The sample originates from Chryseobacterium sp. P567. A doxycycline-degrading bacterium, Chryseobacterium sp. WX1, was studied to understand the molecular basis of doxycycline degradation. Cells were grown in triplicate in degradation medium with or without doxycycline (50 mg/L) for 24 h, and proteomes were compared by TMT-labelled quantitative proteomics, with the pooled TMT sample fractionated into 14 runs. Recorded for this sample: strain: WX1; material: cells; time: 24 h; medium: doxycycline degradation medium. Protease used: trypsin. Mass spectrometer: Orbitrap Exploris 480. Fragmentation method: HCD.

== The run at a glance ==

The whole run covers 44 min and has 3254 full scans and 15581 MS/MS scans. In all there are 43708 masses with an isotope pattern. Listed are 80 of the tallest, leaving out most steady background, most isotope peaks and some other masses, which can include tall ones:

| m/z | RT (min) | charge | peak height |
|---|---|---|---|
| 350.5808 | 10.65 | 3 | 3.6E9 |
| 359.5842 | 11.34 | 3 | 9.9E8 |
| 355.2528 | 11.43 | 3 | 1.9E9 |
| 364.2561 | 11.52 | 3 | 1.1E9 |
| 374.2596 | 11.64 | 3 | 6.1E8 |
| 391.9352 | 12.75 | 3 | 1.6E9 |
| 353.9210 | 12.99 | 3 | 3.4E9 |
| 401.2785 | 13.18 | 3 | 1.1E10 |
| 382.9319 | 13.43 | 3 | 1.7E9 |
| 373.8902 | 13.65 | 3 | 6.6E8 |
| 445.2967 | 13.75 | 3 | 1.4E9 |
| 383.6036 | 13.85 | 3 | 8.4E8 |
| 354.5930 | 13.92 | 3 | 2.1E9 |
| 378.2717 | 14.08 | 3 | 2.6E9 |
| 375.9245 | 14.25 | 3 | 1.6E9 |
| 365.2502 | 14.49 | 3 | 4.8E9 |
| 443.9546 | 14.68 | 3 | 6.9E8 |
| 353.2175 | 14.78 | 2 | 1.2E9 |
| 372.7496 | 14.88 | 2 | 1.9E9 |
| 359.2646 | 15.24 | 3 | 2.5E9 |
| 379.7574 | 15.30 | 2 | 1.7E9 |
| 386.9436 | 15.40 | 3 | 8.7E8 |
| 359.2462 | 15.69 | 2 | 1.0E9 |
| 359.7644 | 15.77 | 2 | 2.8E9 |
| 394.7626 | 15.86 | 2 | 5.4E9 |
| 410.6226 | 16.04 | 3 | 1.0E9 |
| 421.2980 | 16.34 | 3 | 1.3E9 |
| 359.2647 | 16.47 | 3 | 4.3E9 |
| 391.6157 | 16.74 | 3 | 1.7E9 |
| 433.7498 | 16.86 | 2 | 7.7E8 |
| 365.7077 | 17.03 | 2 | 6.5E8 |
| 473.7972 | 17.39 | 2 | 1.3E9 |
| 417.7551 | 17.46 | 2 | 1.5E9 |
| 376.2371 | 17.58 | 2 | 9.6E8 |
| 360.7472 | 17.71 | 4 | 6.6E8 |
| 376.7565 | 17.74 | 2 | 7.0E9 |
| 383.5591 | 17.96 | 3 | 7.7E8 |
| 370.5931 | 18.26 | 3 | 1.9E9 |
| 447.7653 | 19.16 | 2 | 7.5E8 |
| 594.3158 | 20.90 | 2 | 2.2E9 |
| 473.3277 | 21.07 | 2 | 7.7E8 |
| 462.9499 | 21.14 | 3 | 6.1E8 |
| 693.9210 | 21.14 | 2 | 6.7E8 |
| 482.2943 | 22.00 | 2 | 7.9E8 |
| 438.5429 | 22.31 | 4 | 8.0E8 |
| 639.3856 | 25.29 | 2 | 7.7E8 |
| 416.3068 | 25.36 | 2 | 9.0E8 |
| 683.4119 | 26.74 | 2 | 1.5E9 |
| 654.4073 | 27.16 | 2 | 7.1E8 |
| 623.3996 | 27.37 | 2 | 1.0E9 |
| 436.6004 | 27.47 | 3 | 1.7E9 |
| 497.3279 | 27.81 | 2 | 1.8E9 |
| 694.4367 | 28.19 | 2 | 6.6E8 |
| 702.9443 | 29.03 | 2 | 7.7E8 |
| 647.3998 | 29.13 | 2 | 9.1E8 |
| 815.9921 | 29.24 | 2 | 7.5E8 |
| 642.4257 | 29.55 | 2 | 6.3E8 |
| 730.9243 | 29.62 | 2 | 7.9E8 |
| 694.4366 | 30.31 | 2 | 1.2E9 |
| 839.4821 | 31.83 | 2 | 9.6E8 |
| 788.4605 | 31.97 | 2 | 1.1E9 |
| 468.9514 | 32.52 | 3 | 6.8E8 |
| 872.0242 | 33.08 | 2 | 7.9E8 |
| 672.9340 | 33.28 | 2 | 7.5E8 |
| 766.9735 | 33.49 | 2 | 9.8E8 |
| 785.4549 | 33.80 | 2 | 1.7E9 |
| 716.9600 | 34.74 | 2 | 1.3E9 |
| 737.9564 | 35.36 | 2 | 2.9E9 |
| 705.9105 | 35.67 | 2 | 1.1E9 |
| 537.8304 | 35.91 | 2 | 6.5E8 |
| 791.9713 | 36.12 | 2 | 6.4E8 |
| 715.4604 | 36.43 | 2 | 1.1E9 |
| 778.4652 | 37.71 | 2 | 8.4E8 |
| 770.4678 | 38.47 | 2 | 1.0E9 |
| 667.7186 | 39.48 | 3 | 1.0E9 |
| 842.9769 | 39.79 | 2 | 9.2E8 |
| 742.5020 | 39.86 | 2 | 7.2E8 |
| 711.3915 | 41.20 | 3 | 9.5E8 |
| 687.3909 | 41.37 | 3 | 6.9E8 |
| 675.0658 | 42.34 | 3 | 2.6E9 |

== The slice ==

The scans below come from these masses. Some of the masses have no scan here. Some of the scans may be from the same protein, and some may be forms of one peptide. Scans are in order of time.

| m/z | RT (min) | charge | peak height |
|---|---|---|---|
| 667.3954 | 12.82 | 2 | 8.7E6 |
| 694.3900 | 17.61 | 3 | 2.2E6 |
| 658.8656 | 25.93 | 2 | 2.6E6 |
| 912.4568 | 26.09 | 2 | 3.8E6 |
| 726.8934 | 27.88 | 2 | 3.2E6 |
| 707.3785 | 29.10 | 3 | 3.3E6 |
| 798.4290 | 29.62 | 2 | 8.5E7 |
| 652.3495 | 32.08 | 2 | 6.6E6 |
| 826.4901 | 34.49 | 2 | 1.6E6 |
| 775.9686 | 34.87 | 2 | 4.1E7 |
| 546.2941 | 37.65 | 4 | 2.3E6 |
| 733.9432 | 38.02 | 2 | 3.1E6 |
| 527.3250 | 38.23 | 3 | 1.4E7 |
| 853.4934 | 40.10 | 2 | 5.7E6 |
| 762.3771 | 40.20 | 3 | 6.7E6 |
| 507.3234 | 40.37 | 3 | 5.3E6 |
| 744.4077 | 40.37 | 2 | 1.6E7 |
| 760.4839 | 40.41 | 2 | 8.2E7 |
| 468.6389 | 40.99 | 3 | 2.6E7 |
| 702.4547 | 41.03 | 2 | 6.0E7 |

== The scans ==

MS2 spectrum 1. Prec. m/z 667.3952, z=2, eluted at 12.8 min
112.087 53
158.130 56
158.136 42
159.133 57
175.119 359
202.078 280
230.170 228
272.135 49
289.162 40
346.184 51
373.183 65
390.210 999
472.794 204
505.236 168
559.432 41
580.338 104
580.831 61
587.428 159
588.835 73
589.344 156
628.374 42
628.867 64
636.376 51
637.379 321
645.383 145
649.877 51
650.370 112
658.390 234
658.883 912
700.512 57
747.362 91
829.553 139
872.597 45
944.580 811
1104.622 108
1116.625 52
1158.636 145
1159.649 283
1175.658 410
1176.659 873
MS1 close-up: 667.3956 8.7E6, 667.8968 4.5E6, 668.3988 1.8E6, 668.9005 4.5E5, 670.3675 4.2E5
Likeliest peptide: (tmt)-K(tmt)LEDTNR
Posterior probability: 99%
Protein: TssN family type VI secretion system protein (EU348_11195, A0A411DMX2, Chryseobacterium indologenes)
Fragment matches:
| m/z | ion |
|---|---|
| 112.087 | immonium R-NH3 |
| 175.119 | y1+ |
| 230.170 | intact tag |
| 272.135 | y2-NH3+ |
| 289.162 | y2+ |
| 373.183 | y3-NH3+ |
| 390.210 | y3+ |
| 472.794 | b4++ |
| 505.236 | y4+ |
| 559.432 | a1+ |
| 580.338 | b6++ |
| 587.428 | b1+ |
| 658.390 | p-H2O++ |
| 658.883 | p-NH3++ |
| 700.512 | b2+ |
| 747.362 | y6+ |
| 829.553 | b3+ |
| 944.580 | b4+ |

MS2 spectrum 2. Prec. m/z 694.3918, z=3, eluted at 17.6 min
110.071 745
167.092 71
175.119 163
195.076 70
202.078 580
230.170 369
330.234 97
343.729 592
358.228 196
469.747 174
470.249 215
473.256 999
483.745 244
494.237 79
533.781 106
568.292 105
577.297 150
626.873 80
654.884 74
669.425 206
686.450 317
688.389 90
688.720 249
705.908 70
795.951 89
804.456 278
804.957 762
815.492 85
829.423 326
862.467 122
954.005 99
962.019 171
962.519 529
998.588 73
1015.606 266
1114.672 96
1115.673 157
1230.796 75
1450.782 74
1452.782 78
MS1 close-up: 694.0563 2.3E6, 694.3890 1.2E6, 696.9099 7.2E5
Likeliest peptide: (tmt)-QDPTTGHVSLEPGK(tmt)R via the M+1 peak
Posterior probability: 99%
Protein: Probable ATP-binding protein YbiT (EG352_17465, A0AAD1DX06, Chryseobacterium indologenes)
Fragment matches:
| m/z | ion |
|---|---|
| 110.071 | immonium H |
| 175.119 | y1+ |
| 230.170 | intact tag |
| 330.234 | a1+ |
| 343.729 | y4++ |
| 358.228 | b1+ |
| 473.256 | b2+ |
| 483.745 | b7++ |
| 494.237 | int. PTTGH |
| 654.884 | y10++ |
| 669.425 | y4-NH3+ |
| 686.450 | y4+ |
| 804.456 | y13++ |
| 804.957 | y13++ iso1 |
| 815.492 | y5+ |
| 829.423 | b6+ |
| 998.588 | y7-NH3+ |
| 1015.606 | y7+ |
| 1114.672 | y8+ |
| 1115.673 | y8+ iso1 |

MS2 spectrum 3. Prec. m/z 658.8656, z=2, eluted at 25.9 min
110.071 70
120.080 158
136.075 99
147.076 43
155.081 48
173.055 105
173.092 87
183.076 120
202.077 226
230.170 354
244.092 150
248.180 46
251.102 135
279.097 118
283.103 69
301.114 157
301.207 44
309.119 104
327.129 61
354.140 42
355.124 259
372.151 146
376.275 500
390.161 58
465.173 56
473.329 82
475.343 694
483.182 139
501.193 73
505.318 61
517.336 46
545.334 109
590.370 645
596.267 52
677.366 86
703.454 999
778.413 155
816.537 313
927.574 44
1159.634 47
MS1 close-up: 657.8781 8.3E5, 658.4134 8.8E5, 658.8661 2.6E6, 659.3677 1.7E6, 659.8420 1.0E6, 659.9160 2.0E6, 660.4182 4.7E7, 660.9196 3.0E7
Likeliest peptide: EAGDQILDVK(tmt)
Posterior probability: 99%
Protein: Probable ATP-binding protein YbiT (EG352_17465, A0AAD1DX06, Chryseobacterium indologenes)
Fragment matches:
| m/z | ion |
|---|---|
| 173.055 | int. GD |
| 173.092 | a2+ |
| 183.076 | b2-H2O+ |
| 230.170 | intact tag |
| 244.092 | int. DQ |
| 301.114 | int. GDQ |
| 355.124 | b4-H2O+ |
| 372.151 | int. AGDQ |
| 376.275 | y1+ |
| 475.343 | y2+ |
| 483.182 | b5-H2O+ |
| 501.193 | b5+ |
| 590.370 | y3+ |
| 596.267 | b6-H2O+ |
| 703.454 | y4+ |
| 816.537 | y5+ |
| 927.574 | y6-NH3+ |

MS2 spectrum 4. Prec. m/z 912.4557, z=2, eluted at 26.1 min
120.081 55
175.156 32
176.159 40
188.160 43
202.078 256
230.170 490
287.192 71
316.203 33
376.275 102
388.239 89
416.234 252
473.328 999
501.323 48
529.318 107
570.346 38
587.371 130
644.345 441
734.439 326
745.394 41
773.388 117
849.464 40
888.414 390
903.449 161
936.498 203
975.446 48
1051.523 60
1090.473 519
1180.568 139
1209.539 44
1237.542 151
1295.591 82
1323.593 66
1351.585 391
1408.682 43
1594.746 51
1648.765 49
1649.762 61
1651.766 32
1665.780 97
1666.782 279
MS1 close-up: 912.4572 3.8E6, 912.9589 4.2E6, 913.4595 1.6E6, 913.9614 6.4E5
Likeliest peptide: (tmt)-GELDEDSDFNPK(tmt)
Posterior probability: 99%
Protein: NAD-dependent epimerase/dehydratase family protein (EU348_03700, A0A411DIW4, Chryseobacterium indologenes)
Fragment matches:
| m/z | ion |
|---|---|
| 120.081 | immonium F |
| 230.170 | intact tag |
| 287.192 | b1+ |
| 376.275 | y1+ |
| 388.239 | a2+ |
| 416.234 | b2+ |
| 473.328 | y2+ |
| 501.323 | a3+ |
| 529.318 | b3+ |
| 570.346 | y3-NH3+ |
| 587.371 | y3+ |
| 644.345 | b4+ |
| 734.439 | y4+ |
| 745.394 | a5+ |
| 773.388 | b5+ |
| 849.464 | y5+ |
| 888.414 | b6+ |
| 903.449 | p-H2O++ |
| 936.498 | y6+ |
| 975.446 | b7+ |
| 1051.523 | y7+ |
| 1090.473 | b8+ |
| 1180.568 | y8+ |
| 1209.539 | a9+ |
| 1237.542 | b9+ |
| 1295.591 | y9+ |
| 1323.593 | a10+ |
| 1351.585 | b10+ |
| 1408.682 | y10+ |

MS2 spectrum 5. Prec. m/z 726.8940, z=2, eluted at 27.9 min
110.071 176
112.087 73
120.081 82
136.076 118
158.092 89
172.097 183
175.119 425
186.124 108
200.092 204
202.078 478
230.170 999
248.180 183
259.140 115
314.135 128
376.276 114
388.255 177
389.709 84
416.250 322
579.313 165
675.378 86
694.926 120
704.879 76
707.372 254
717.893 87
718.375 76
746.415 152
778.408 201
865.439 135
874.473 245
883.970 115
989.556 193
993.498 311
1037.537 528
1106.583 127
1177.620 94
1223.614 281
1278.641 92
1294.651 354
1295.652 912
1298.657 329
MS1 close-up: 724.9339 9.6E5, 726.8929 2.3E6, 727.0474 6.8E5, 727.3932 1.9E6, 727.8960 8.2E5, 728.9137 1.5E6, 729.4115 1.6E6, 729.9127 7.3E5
Likeliest peptide: (tmt)-WYQASQLATR
Posterior probability: 99%
Protein: Probable ATP-binding protein YbiT (EG352_17465, A0AAD1DX06, Chryseobacterium indologenes)
Fragment matches:
| m/z | ion |
|---|---|
| 112.087 | immonium R-NH3 |
| 136.076 | immonium Y |
| 158.092 | y1-NH3+ |
| 175.119 | y1+ |
| 230.170 | intact tag |
| 259.140 | y2-NH3+ |
| 388.255 | a1+ |
| 416.250 | b1+ |
| 579.313 | b2+ |
| 675.378 | y6+ |
| 707.372 | b3+ |
| 717.893 | p-H2O++ |
| 718.375 | p-NH3++ |
| 746.415 | y7+ |
| 778.408 | b4+ |
| 865.439 | b5+ |
| 874.473 | y8+ |
| 993.498 | b6+ |
| 1037.537 | y9+ |
| 1106.583 | b7+ |
| 1177.620 | b8+ |

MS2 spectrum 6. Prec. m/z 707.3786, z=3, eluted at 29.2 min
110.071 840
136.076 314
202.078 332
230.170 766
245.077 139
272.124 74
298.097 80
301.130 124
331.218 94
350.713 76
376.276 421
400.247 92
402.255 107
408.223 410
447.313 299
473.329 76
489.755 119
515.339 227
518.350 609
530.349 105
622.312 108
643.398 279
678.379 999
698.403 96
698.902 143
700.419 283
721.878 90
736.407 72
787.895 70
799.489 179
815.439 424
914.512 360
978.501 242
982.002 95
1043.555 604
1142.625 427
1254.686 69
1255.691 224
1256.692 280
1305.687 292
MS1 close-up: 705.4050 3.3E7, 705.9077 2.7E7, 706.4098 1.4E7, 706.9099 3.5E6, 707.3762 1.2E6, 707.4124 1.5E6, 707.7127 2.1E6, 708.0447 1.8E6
Likeliest peptide: (tmt)-TALQGVDEVYHC(cam)AAK(tmt)
Posterior probability: 99%
Protein: NAD-dependent epimerase/dehydratase family protein (EU348_03700, A0A411DIW4, Chryseobacterium indologenes)
Fragment matches:
| m/z | ion |
|---|---|
| 110.071 | immonium H |
| 136.076 | immonium Y |
| 230.170 | intact tag |
| 245.077 | int. DE |
| 272.124 | int. GVD |
| 298.097 | int. HC(cam) |
| 301.130 | int. YH |
| 331.218 | b1+ |
| 376.276 | y1+ |
| 402.255 | b2+ |
| 408.223 | y5++ |
| 447.313 | y2+ |
| 489.755 | y6++ |
| 515.339 | b3+ |
| 518.350 | y3+ |
| 643.398 | b4+ |
| 678.379 | y4+ |
| 700.419 | b5+ |
| 721.878 | b11++ |
| 799.489 | b6+ |
| 815.439 | y5+ |
| 914.512 | b7+ |
| 978.501 | y6+ |
| 1043.555 | b8+ |
| 1142.625 | b9+ |
| 1305.687 | b10+ |

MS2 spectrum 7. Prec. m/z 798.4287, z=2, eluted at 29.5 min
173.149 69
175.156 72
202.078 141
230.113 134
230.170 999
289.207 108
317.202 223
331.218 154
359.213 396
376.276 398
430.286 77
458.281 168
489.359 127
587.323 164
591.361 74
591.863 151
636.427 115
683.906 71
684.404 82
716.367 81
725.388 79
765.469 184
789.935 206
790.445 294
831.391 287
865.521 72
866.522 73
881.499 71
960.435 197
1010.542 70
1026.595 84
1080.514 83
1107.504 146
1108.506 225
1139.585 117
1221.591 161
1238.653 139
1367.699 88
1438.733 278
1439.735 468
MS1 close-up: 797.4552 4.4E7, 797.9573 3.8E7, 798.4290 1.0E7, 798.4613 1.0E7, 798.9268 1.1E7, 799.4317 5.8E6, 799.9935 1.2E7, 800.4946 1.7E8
Likeliest peptide: (tmt)-EVEEDEFIK(tmt)
Posterior probability: 99%
Protein: Phosphatidylserine decarboxylase proenzyme (psd, A0A411DRF1, Chryseobacterium indologenes)
Fragment matches:
| m/z | ion |
|---|---|
| 230.170 | intact tag |
| 331.218 | a1+ |
| 359.213 | b1+ |
| 376.276 | y1+ |
| 430.286 | a2+ |
| 458.281 | b2+ |
| 489.359 | y2+ |
| 587.323 | b3+ |
| 636.427 | y3+ |
| 716.367 | b4+ |
| 765.469 | y4+ |
| 831.391 | b5+ |
| 960.435 | b6+ |
| 1107.504 | b7+ |

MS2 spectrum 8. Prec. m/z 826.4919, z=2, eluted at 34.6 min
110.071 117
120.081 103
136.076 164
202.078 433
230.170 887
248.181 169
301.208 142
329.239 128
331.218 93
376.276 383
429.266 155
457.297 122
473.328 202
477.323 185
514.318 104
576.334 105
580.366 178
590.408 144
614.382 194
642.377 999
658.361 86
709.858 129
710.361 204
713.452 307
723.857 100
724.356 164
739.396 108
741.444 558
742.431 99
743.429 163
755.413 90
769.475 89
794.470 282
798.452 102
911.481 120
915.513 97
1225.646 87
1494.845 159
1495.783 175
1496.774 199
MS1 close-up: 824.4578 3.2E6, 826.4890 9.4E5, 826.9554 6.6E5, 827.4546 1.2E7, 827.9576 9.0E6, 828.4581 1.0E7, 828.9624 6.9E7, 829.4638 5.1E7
Likeliest peptide: (tmt)-TVSNLSLQFGK(tmt)
Posterior probability: 35%
Protein: Probable ATP-binding protein YbiT (EG352_17465, A0AAD1DX06, Chryseobacterium indologenes), if the peptide is right
Fragment matches:
| m/z | ion |
|---|---|
| 120.081 | immonium F |
| 230.170 | intact tag |
| 331.218 | b1+ |
| 376.276 | y1+ |
| 580.366 | y3+ |

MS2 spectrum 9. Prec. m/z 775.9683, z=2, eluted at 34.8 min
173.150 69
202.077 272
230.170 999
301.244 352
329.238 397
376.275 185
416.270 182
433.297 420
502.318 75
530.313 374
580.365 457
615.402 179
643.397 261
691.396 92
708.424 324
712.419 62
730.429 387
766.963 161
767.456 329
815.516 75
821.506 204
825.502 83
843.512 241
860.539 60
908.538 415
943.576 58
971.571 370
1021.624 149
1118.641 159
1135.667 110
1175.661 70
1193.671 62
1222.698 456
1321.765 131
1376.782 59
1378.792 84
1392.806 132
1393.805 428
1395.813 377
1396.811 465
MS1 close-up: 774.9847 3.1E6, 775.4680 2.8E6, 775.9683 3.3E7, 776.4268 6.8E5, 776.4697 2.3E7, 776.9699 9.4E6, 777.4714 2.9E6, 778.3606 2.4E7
Likeliest peptide: (tmt)-VSNLSLQFGK(tmt)
Posterior probability: 99%
Protein: Probable ATP-binding protein YbiT (EG352_17465, A0AAD1DX06, Chryseobacterium indologenes)
Fragment matches:
| m/z | ion |
|---|---|
| 230.170 | intact tag |
| 301.244 | a1+ |
| 329.238 | b1+ |
| 376.275 | y1+ |
| 416.270 | b2+ |
| 433.297 | y2+ |
| 502.318 | a3+ |
| 530.313 | b3+ |
| 580.365 | y3+ |
| 615.402 | a4+ |
| 643.397 | b4+ |
| 691.396 | y4-NH3+ |
| 708.424 | y4+ |
| 712.419 | b5-H2O+ |
| 730.429 | b5+ |
| 766.963 | p-H2O++ |
| 767.456 | p-NH3++ |
| 815.516 | a6+ |
| 821.506 | y5+ |
| 825.502 | b6-H2O+ |
| 843.512 | b6+ |
| 908.538 | y6+ |
| 943.576 | a7+ |
| 971.571 | b7+ |
| 1021.624 | y7+ |
| 1118.641 | b8+ |
| 1135.667 | y8+ |
| 1175.661 | b9+ |
| 1222.698 | y9+ |

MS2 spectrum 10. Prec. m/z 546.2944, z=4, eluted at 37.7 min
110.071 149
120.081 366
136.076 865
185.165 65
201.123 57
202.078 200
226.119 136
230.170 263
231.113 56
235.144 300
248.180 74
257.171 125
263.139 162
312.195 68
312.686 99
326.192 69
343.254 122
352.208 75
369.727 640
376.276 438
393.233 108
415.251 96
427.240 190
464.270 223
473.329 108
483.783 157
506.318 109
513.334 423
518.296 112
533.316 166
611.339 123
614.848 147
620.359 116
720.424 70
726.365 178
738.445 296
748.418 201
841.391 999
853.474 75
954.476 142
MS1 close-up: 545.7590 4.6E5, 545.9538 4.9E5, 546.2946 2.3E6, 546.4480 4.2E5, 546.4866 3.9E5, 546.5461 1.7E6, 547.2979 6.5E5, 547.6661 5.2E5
Likeliest peptide: (tmt)-YAFDDIYVIDPQHK(tmt)
Posterior probability: 99%
Protein: Bacterial surface antigen (D15) domain-containing protein (EG352_11865, A0AAD1DV29, Chryseobacterium indologenes)
Fragment matches:
| m/z | ion |
|---|---|
| 110.071 | immonium H |
| 120.081 | immonium F |
| 136.076 | immonium Y |
| 226.119 | int. PQ |
| 230.170 | intact tag |
| 235.144 | int. YV-CO |
| 257.171 | y2++ |
| 263.139 | int. YV |
| 312.686 | y3-NH3++ |
| 369.727 | y4++ |
| 376.276 | y1+ |
| 393.233 | b1+ |
| 427.240 | y5++ |
| 464.270 | b2+ |
| 483.783 | y6++ |
| 513.334 | y2+ |
| 533.316 | y7++ |
| 611.339 | b3+ |
| 614.848 | y8++ |
| 726.365 | b4+ |
| 738.445 | y4+ |
| 841.391 | b5+ |
| 853.474 | y5+ |
| 954.476 | b6+ |

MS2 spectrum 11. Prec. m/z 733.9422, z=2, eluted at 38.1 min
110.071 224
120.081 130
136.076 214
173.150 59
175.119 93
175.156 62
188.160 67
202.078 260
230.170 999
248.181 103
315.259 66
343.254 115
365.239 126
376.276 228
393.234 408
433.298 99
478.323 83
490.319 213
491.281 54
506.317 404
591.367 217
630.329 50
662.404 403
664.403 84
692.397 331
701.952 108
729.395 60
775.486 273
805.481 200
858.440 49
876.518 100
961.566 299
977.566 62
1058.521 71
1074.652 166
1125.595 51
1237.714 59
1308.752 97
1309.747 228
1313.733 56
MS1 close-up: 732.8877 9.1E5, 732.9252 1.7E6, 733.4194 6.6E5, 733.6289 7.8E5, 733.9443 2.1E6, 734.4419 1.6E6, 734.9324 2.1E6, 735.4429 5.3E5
Likeliest peptide: (tmt)-YLWIATGGK(tmt)
Posterior probability: 99%
Protein: Glycosyl hydrolase (EU348_09565, A0A411DM29, Chryseobacterium indologenes)
Fragment matches:
| m/z | ion |
|---|---|
| 136.076 | immonium Y |
| 230.170 | intact tag |
| 365.239 | a1+ |
| 376.276 | y1+ |
| 393.234 | b1+ |
| 433.298 | y2+ |
| 478.323 | a2+ |
| 490.319 | y3+ |
| 506.317 | b2+ |
| 591.367 | y4+ |
| 662.404 | y5+ |
| 664.403 | a3+ |
| 692.397 | b3+ |
| 775.486 | y6+ |
| 805.481 | b4+ |
| 876.518 | b5+ |
| 961.566 | y7+ |
| 977.566 | b6+ |
| 1074.652 | y8+ |

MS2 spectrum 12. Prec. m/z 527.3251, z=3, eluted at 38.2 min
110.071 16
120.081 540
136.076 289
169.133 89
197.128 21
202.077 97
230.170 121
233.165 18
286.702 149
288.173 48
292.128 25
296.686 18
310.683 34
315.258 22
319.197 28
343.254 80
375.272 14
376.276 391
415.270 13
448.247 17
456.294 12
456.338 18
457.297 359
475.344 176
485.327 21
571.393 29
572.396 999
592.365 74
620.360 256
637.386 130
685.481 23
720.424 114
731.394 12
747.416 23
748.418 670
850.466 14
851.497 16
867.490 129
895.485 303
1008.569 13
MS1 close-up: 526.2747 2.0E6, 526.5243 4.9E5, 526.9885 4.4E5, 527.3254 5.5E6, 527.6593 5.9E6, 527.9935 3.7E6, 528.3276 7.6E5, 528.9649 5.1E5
Likeliest peptide: (tmt)-LNYQFIPVK(tmt)
Posterior probability: 99%
Protein: NAD-dependent epimerase/dehydratase family protein (EU348_03700, A0A411DIW4, Chryseobacterium indologenes)
Fragment matches:
| m/z | ion |
|---|---|
| 120.081 | immonium F |
| 136.076 | immonium Y |
| 169.133 | int. PV-CO |
| 197.128 | int. PV |
| 230.170 | intact tag |
| 286.702 | y3++ |
| 292.128 | int. YQ |
| 315.258 | a1+ |
| 343.254 | b1+ |
| 376.276 | y1+ |
| 457.297 | b2+ |
| 475.344 | y2+ |
| 572.396 | y3+ |
| 592.365 | a3+ |
| 620.360 | b3+ |
| 685.481 | y4+ |
| 720.424 | a4+ |
| 731.394 | b4-NH3+ |
| 748.418 | b4+ |
| 867.490 | a5+ |
| 895.485 | b5+ |
| 1008.569 | b6+ |

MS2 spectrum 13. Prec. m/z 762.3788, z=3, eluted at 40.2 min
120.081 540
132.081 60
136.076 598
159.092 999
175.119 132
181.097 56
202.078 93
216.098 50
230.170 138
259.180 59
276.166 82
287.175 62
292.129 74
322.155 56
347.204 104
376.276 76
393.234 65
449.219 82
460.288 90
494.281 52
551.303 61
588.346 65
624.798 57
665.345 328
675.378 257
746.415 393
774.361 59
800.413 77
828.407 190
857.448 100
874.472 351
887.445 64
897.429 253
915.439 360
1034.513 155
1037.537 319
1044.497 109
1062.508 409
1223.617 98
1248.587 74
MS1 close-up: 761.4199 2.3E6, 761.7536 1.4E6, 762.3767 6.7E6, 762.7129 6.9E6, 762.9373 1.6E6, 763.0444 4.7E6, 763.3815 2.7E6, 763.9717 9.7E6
Against scan 5, this peptide measures about 832.34 Da heavier. Recurring here: that scan's y1+, y6+, y7+, y8+ and y9+. Shifted by that mass: that scan's b1+ to 1248.587 (b8+ here).
Likeliest peptide: (tmt)-YTGNYSFWYQASQLATR
Posterior probability: 99%
Protein: Probable ATP-binding protein YbiT (EG352_17465, A0AAD1DX06, Chryseobacterium indologenes)
Fragment matches:
| m/z | ion |
|---|---|
| 120.081 | immonium F |
| 136.076 | immonium Y |
| 159.092 | immonium W |
| 175.119 | y1+ |
| 216.098 | int. SQ |
| 230.170 | intact tag |
| 276.166 | y2+ |
| 292.129 | int. YQ |
| 347.204 | y3+ |
| 393.234 | b1+ |
| 460.288 | y4+ |
| 494.281 | b2+ |
| 551.303 | b3+ |
| 588.346 | y5+ |
| 665.345 | b4+ |
| 675.378 | y6+ |
| 746.415 | y7+ |
| 800.413 | a5+ |
| 828.407 | b5+ |
| 857.448 | y8-NH3+ |
| 874.472 | y8+ |
| 887.445 | a6+ |
| 897.429 | b6-H2O+ |
| 915.439 | b6+ |
| 1034.513 | a7+ |
| 1037.537 | y9+ |
| 1044.497 | b7-H2O+ |
| 1062.508 | b7+ |
| 1223.617 | y10+ |
| 1248.587 | b8+ |

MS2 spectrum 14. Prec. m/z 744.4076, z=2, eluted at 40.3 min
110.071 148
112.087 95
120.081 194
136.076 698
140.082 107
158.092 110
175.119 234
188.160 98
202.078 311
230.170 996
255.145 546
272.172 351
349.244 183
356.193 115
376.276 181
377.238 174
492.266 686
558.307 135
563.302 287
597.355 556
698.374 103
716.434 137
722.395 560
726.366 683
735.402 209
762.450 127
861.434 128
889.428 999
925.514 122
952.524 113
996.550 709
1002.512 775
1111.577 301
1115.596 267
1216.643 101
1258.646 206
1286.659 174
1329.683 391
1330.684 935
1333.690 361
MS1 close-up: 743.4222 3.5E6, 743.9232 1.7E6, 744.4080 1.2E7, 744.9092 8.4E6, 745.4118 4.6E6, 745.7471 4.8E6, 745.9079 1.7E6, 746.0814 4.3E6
Likeliest peptide: (tmt)-FDAYYLLTPR
Posterior probability: 99%
Protein: Bacterial surface antigen (D15) domain-containing protein (EG352_11865, A0AAD1DV29, Chryseobacterium indologenes)
Fragment matches:
| m/z | ion |
|---|---|
| 112.087 | immonium R-NH3 |
| 120.081 | immonium F |
| 136.076 | immonium Y |
| 158.092 | y1-NH3+ |
| 175.119 | y1+ |
| 230.170 | intact tag |
| 255.145 | y2-NH3+ |
| 272.172 | y2+ |
| 349.244 | a1+ |
| 356.193 | y3-NH3+ |
| 377.238 | b1+ |
| 492.266 | b2+ |
| 563.302 | b3+ |
| 698.374 | a4+ |
| 726.366 | b4+ |
| 735.402 | p-H2O++ |
| 762.450 | y6+ |
| 861.434 | a5+ |
| 889.428 | b5+ |
| 925.514 | y7+ |
| 996.550 | y8+ |
| 1002.512 | b6+ |
| 1111.577 | y9+ |
| 1115.596 | b7+ |
| 1216.643 | b8+ |

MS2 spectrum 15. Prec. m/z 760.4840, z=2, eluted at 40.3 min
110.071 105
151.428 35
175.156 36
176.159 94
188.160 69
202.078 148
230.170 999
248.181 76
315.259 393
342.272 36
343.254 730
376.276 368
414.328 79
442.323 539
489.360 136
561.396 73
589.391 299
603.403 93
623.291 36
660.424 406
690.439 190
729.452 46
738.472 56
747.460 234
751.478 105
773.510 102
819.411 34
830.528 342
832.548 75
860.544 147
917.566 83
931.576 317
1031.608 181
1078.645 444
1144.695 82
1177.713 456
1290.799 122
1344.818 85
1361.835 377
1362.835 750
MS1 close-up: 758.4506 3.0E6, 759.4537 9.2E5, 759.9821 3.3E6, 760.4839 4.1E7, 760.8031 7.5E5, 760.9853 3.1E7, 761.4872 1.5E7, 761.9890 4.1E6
Likeliest peptide: (tmt)-IVFTGIGNLK(tmt)
Posterior probability: 99%
Protein: Efflux RND transporter periplasmic adaptor subunit (EU348_06045, A0A411DK79, Chryseobacterium indologenes)
Fragment matches:
| m/z | ion |
|---|---|
| 230.170 | intact tag |
| 315.259 | a1+ |
| 343.254 | b1+ |
| 376.276 | y1+ |
| 414.328 | a2+ |
| 442.323 | b2+ |
| 489.360 | y2+ |
| 561.396 | a3+ |
| 589.391 | b3+ |
| 603.403 | y3+ |
| 660.424 | y4+ |
| 690.439 | b4+ |
| 729.452 | b5-H2O+ |
| 747.460 | b5+ |
| 751.478 | p-H2O++ |
| 773.510 | y5+ |
| 830.528 | y6+ |
| 832.548 | a6+ |
| 860.544 | b6+ |
| 917.566 | b7+ |
| 931.576 | y7+ |
| 1031.608 | b8+ |
| 1078.645 | y8+ |
| 1144.695 | b9+ |
| 1177.713 | y9+ |

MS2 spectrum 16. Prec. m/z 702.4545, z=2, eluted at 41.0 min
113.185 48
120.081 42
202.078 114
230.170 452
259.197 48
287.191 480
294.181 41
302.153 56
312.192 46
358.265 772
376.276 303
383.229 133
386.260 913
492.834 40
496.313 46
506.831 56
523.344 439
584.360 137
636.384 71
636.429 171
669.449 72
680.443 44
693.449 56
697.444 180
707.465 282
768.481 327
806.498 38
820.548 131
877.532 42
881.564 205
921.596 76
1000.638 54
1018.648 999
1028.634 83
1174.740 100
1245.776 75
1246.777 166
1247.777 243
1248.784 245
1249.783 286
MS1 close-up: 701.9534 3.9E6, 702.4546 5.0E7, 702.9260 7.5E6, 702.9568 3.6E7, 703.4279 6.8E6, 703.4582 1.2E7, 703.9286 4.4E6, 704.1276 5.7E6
Likeliest peptide: (tmt)-GVPTLAIFK(tmt)
Posterior probability: 99%
Protein: Thioredoxin (EG352_14165, A0AAD0YTS6, Chryseobacterium indologenes)
Fragment matches:
| m/z | ion |
|---|---|
| 120.081 | immonium F |
| 230.170 | intact tag |
| 259.197 | a1+ |
| 287.191 | b1+ |
| 294.181 | int. PTL-H2O |
| 312.192 | int. PTL |
| 358.265 | a2+ |
| 376.276 | y1+ |
| 383.229 | int. PTLA |
| 386.260 | b2+ |
| 496.313 | int. PTLAI |
| 523.344 | y2+ |
| 584.360 | b4+ |
| 636.429 | y3+ |
| 669.449 | a5+ |
| 693.449 | p-H2O++ |
| 697.444 | b5+ |
| 707.465 | y4+ |
| 768.481 | b6+ |
| 820.548 | y5+ |
| 881.564 | b7+ |
| 921.596 | y6+ |
| 1000.638 | y7-H2O+ |
| 1018.648 | y7+ |
| 1028.634 | b8+ |

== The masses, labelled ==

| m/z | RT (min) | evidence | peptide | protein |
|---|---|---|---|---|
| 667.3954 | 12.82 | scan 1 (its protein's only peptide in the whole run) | (tmt)-K(tmt)LEDTNR | TssN family type VI secretion system protein (A0A411DMX2) (rests on one peptide) |
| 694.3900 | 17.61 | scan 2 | (tmt)-QDPTTGHVSLEPGK(tmt)R via the M+1 peak | Probable ATP-binding protein YbiT (A0AAD1DX06) |
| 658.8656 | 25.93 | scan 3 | EAGDQILDVK(tmt) | Probable ATP-binding protein YbiT (A0AAD1DX06) |
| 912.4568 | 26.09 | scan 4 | (tmt)-GELDEDSDFNPK(tmt) | NAD-dependent epimerase/dehydratase family protein (A0A411DIW4) |
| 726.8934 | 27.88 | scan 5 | (tmt)-WYQASQLATR | Probable ATP-binding protein YbiT (A0AAD1DX06) |
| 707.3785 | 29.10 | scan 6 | (tmt)-TALQGVDEVYHC(cam)AAK(tmt) | NAD-dependent epimerase/dehydratase family protein (A0A411DIW4) |
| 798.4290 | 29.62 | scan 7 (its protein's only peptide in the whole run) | (tmt)-EVEEDEFIK(tmt) | psd (rests on one peptide) |
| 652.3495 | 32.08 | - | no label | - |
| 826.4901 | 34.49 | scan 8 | (tmt)-TVSNLSLQFGK(tmt) (only a guess) | Probable ATP-binding protein YbiT (A0AAD1DX06), if the peptide is right |
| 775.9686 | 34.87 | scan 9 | (tmt)-VSNLSLQFGK(tmt) | Probable ATP-binding protein YbiT (A0AAD1DX06) |
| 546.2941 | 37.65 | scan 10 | (tmt)-YAFDDIYVIDPQHK(tmt) | Bacterial surface antigen (D15) domain-containing protein (A0AAD1DV29) |
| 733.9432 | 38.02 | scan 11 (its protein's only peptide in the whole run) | (tmt)-YLWIATGGK(tmt) | Glycosyl hydrolase (A0A411DM29) (rests on one peptide) |
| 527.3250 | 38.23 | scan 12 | (tmt)-LNYQFIPVK(tmt) | NAD-dependent epimerase/dehydratase family protein (A0A411DIW4) |
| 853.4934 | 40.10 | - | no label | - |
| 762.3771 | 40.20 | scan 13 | (tmt)-YTGNYSFWYQASQLATR | Probable ATP-binding protein YbiT (A0AAD1DX06) |
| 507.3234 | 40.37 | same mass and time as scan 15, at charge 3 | (tmt)-IVFTGIGNLK(tmt) | Efflux RND transporter periplasmic adaptor subunit (A0A411DK79) |
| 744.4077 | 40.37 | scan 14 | (tmt)-FDAYYLLTPR | Bacterial surface antigen (D15) domain-containing protein (A0AAD1DV29) |
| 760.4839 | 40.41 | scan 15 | (tmt)-IVFTGIGNLK(tmt) | Efflux RND transporter periplasmic adaptor subunit (A0A411DK79) |
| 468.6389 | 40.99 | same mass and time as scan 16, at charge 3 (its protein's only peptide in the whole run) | (tmt)-GVPTLAIFK(tmt) | Thioredoxin (A0AAD0YTS6) (rests on one peptide) |
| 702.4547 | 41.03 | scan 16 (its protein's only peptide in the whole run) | (tmt)-GVPTLAIFK(tmt) | Thioredoxin (A0AAD0YTS6) (rests on one peptide) |

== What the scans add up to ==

- Scans 2, 3, 5, 9 and 13: 5 peptides of Probable ATP-binding protein YbiT (EG352_17465, A0AAD1DX06, Chryseobacterium indologenes). These scans cover residues 4-13, 51-65, 233-249 and 314-323 of its 540 residues. Scan 8 may belong here too.
- Scans 4, 6 and 12: 3 peptides of NAD-dependent epimerase/dehydratase family protein (EU348_03700, A0A411DIW4, Chryseobacterium indologenes). These scans cover residues 72-86, 136-147 and 311-319 of its 337 residues.
- Scans 10 and 14: 2 peptides of Bacterial surface antigen (D15) domain-containing protein (EG352_11865, A0AAD1DV29, Chryseobacterium indologenes). These scans cover residues 286-299 and 352-361 of its 775 residues.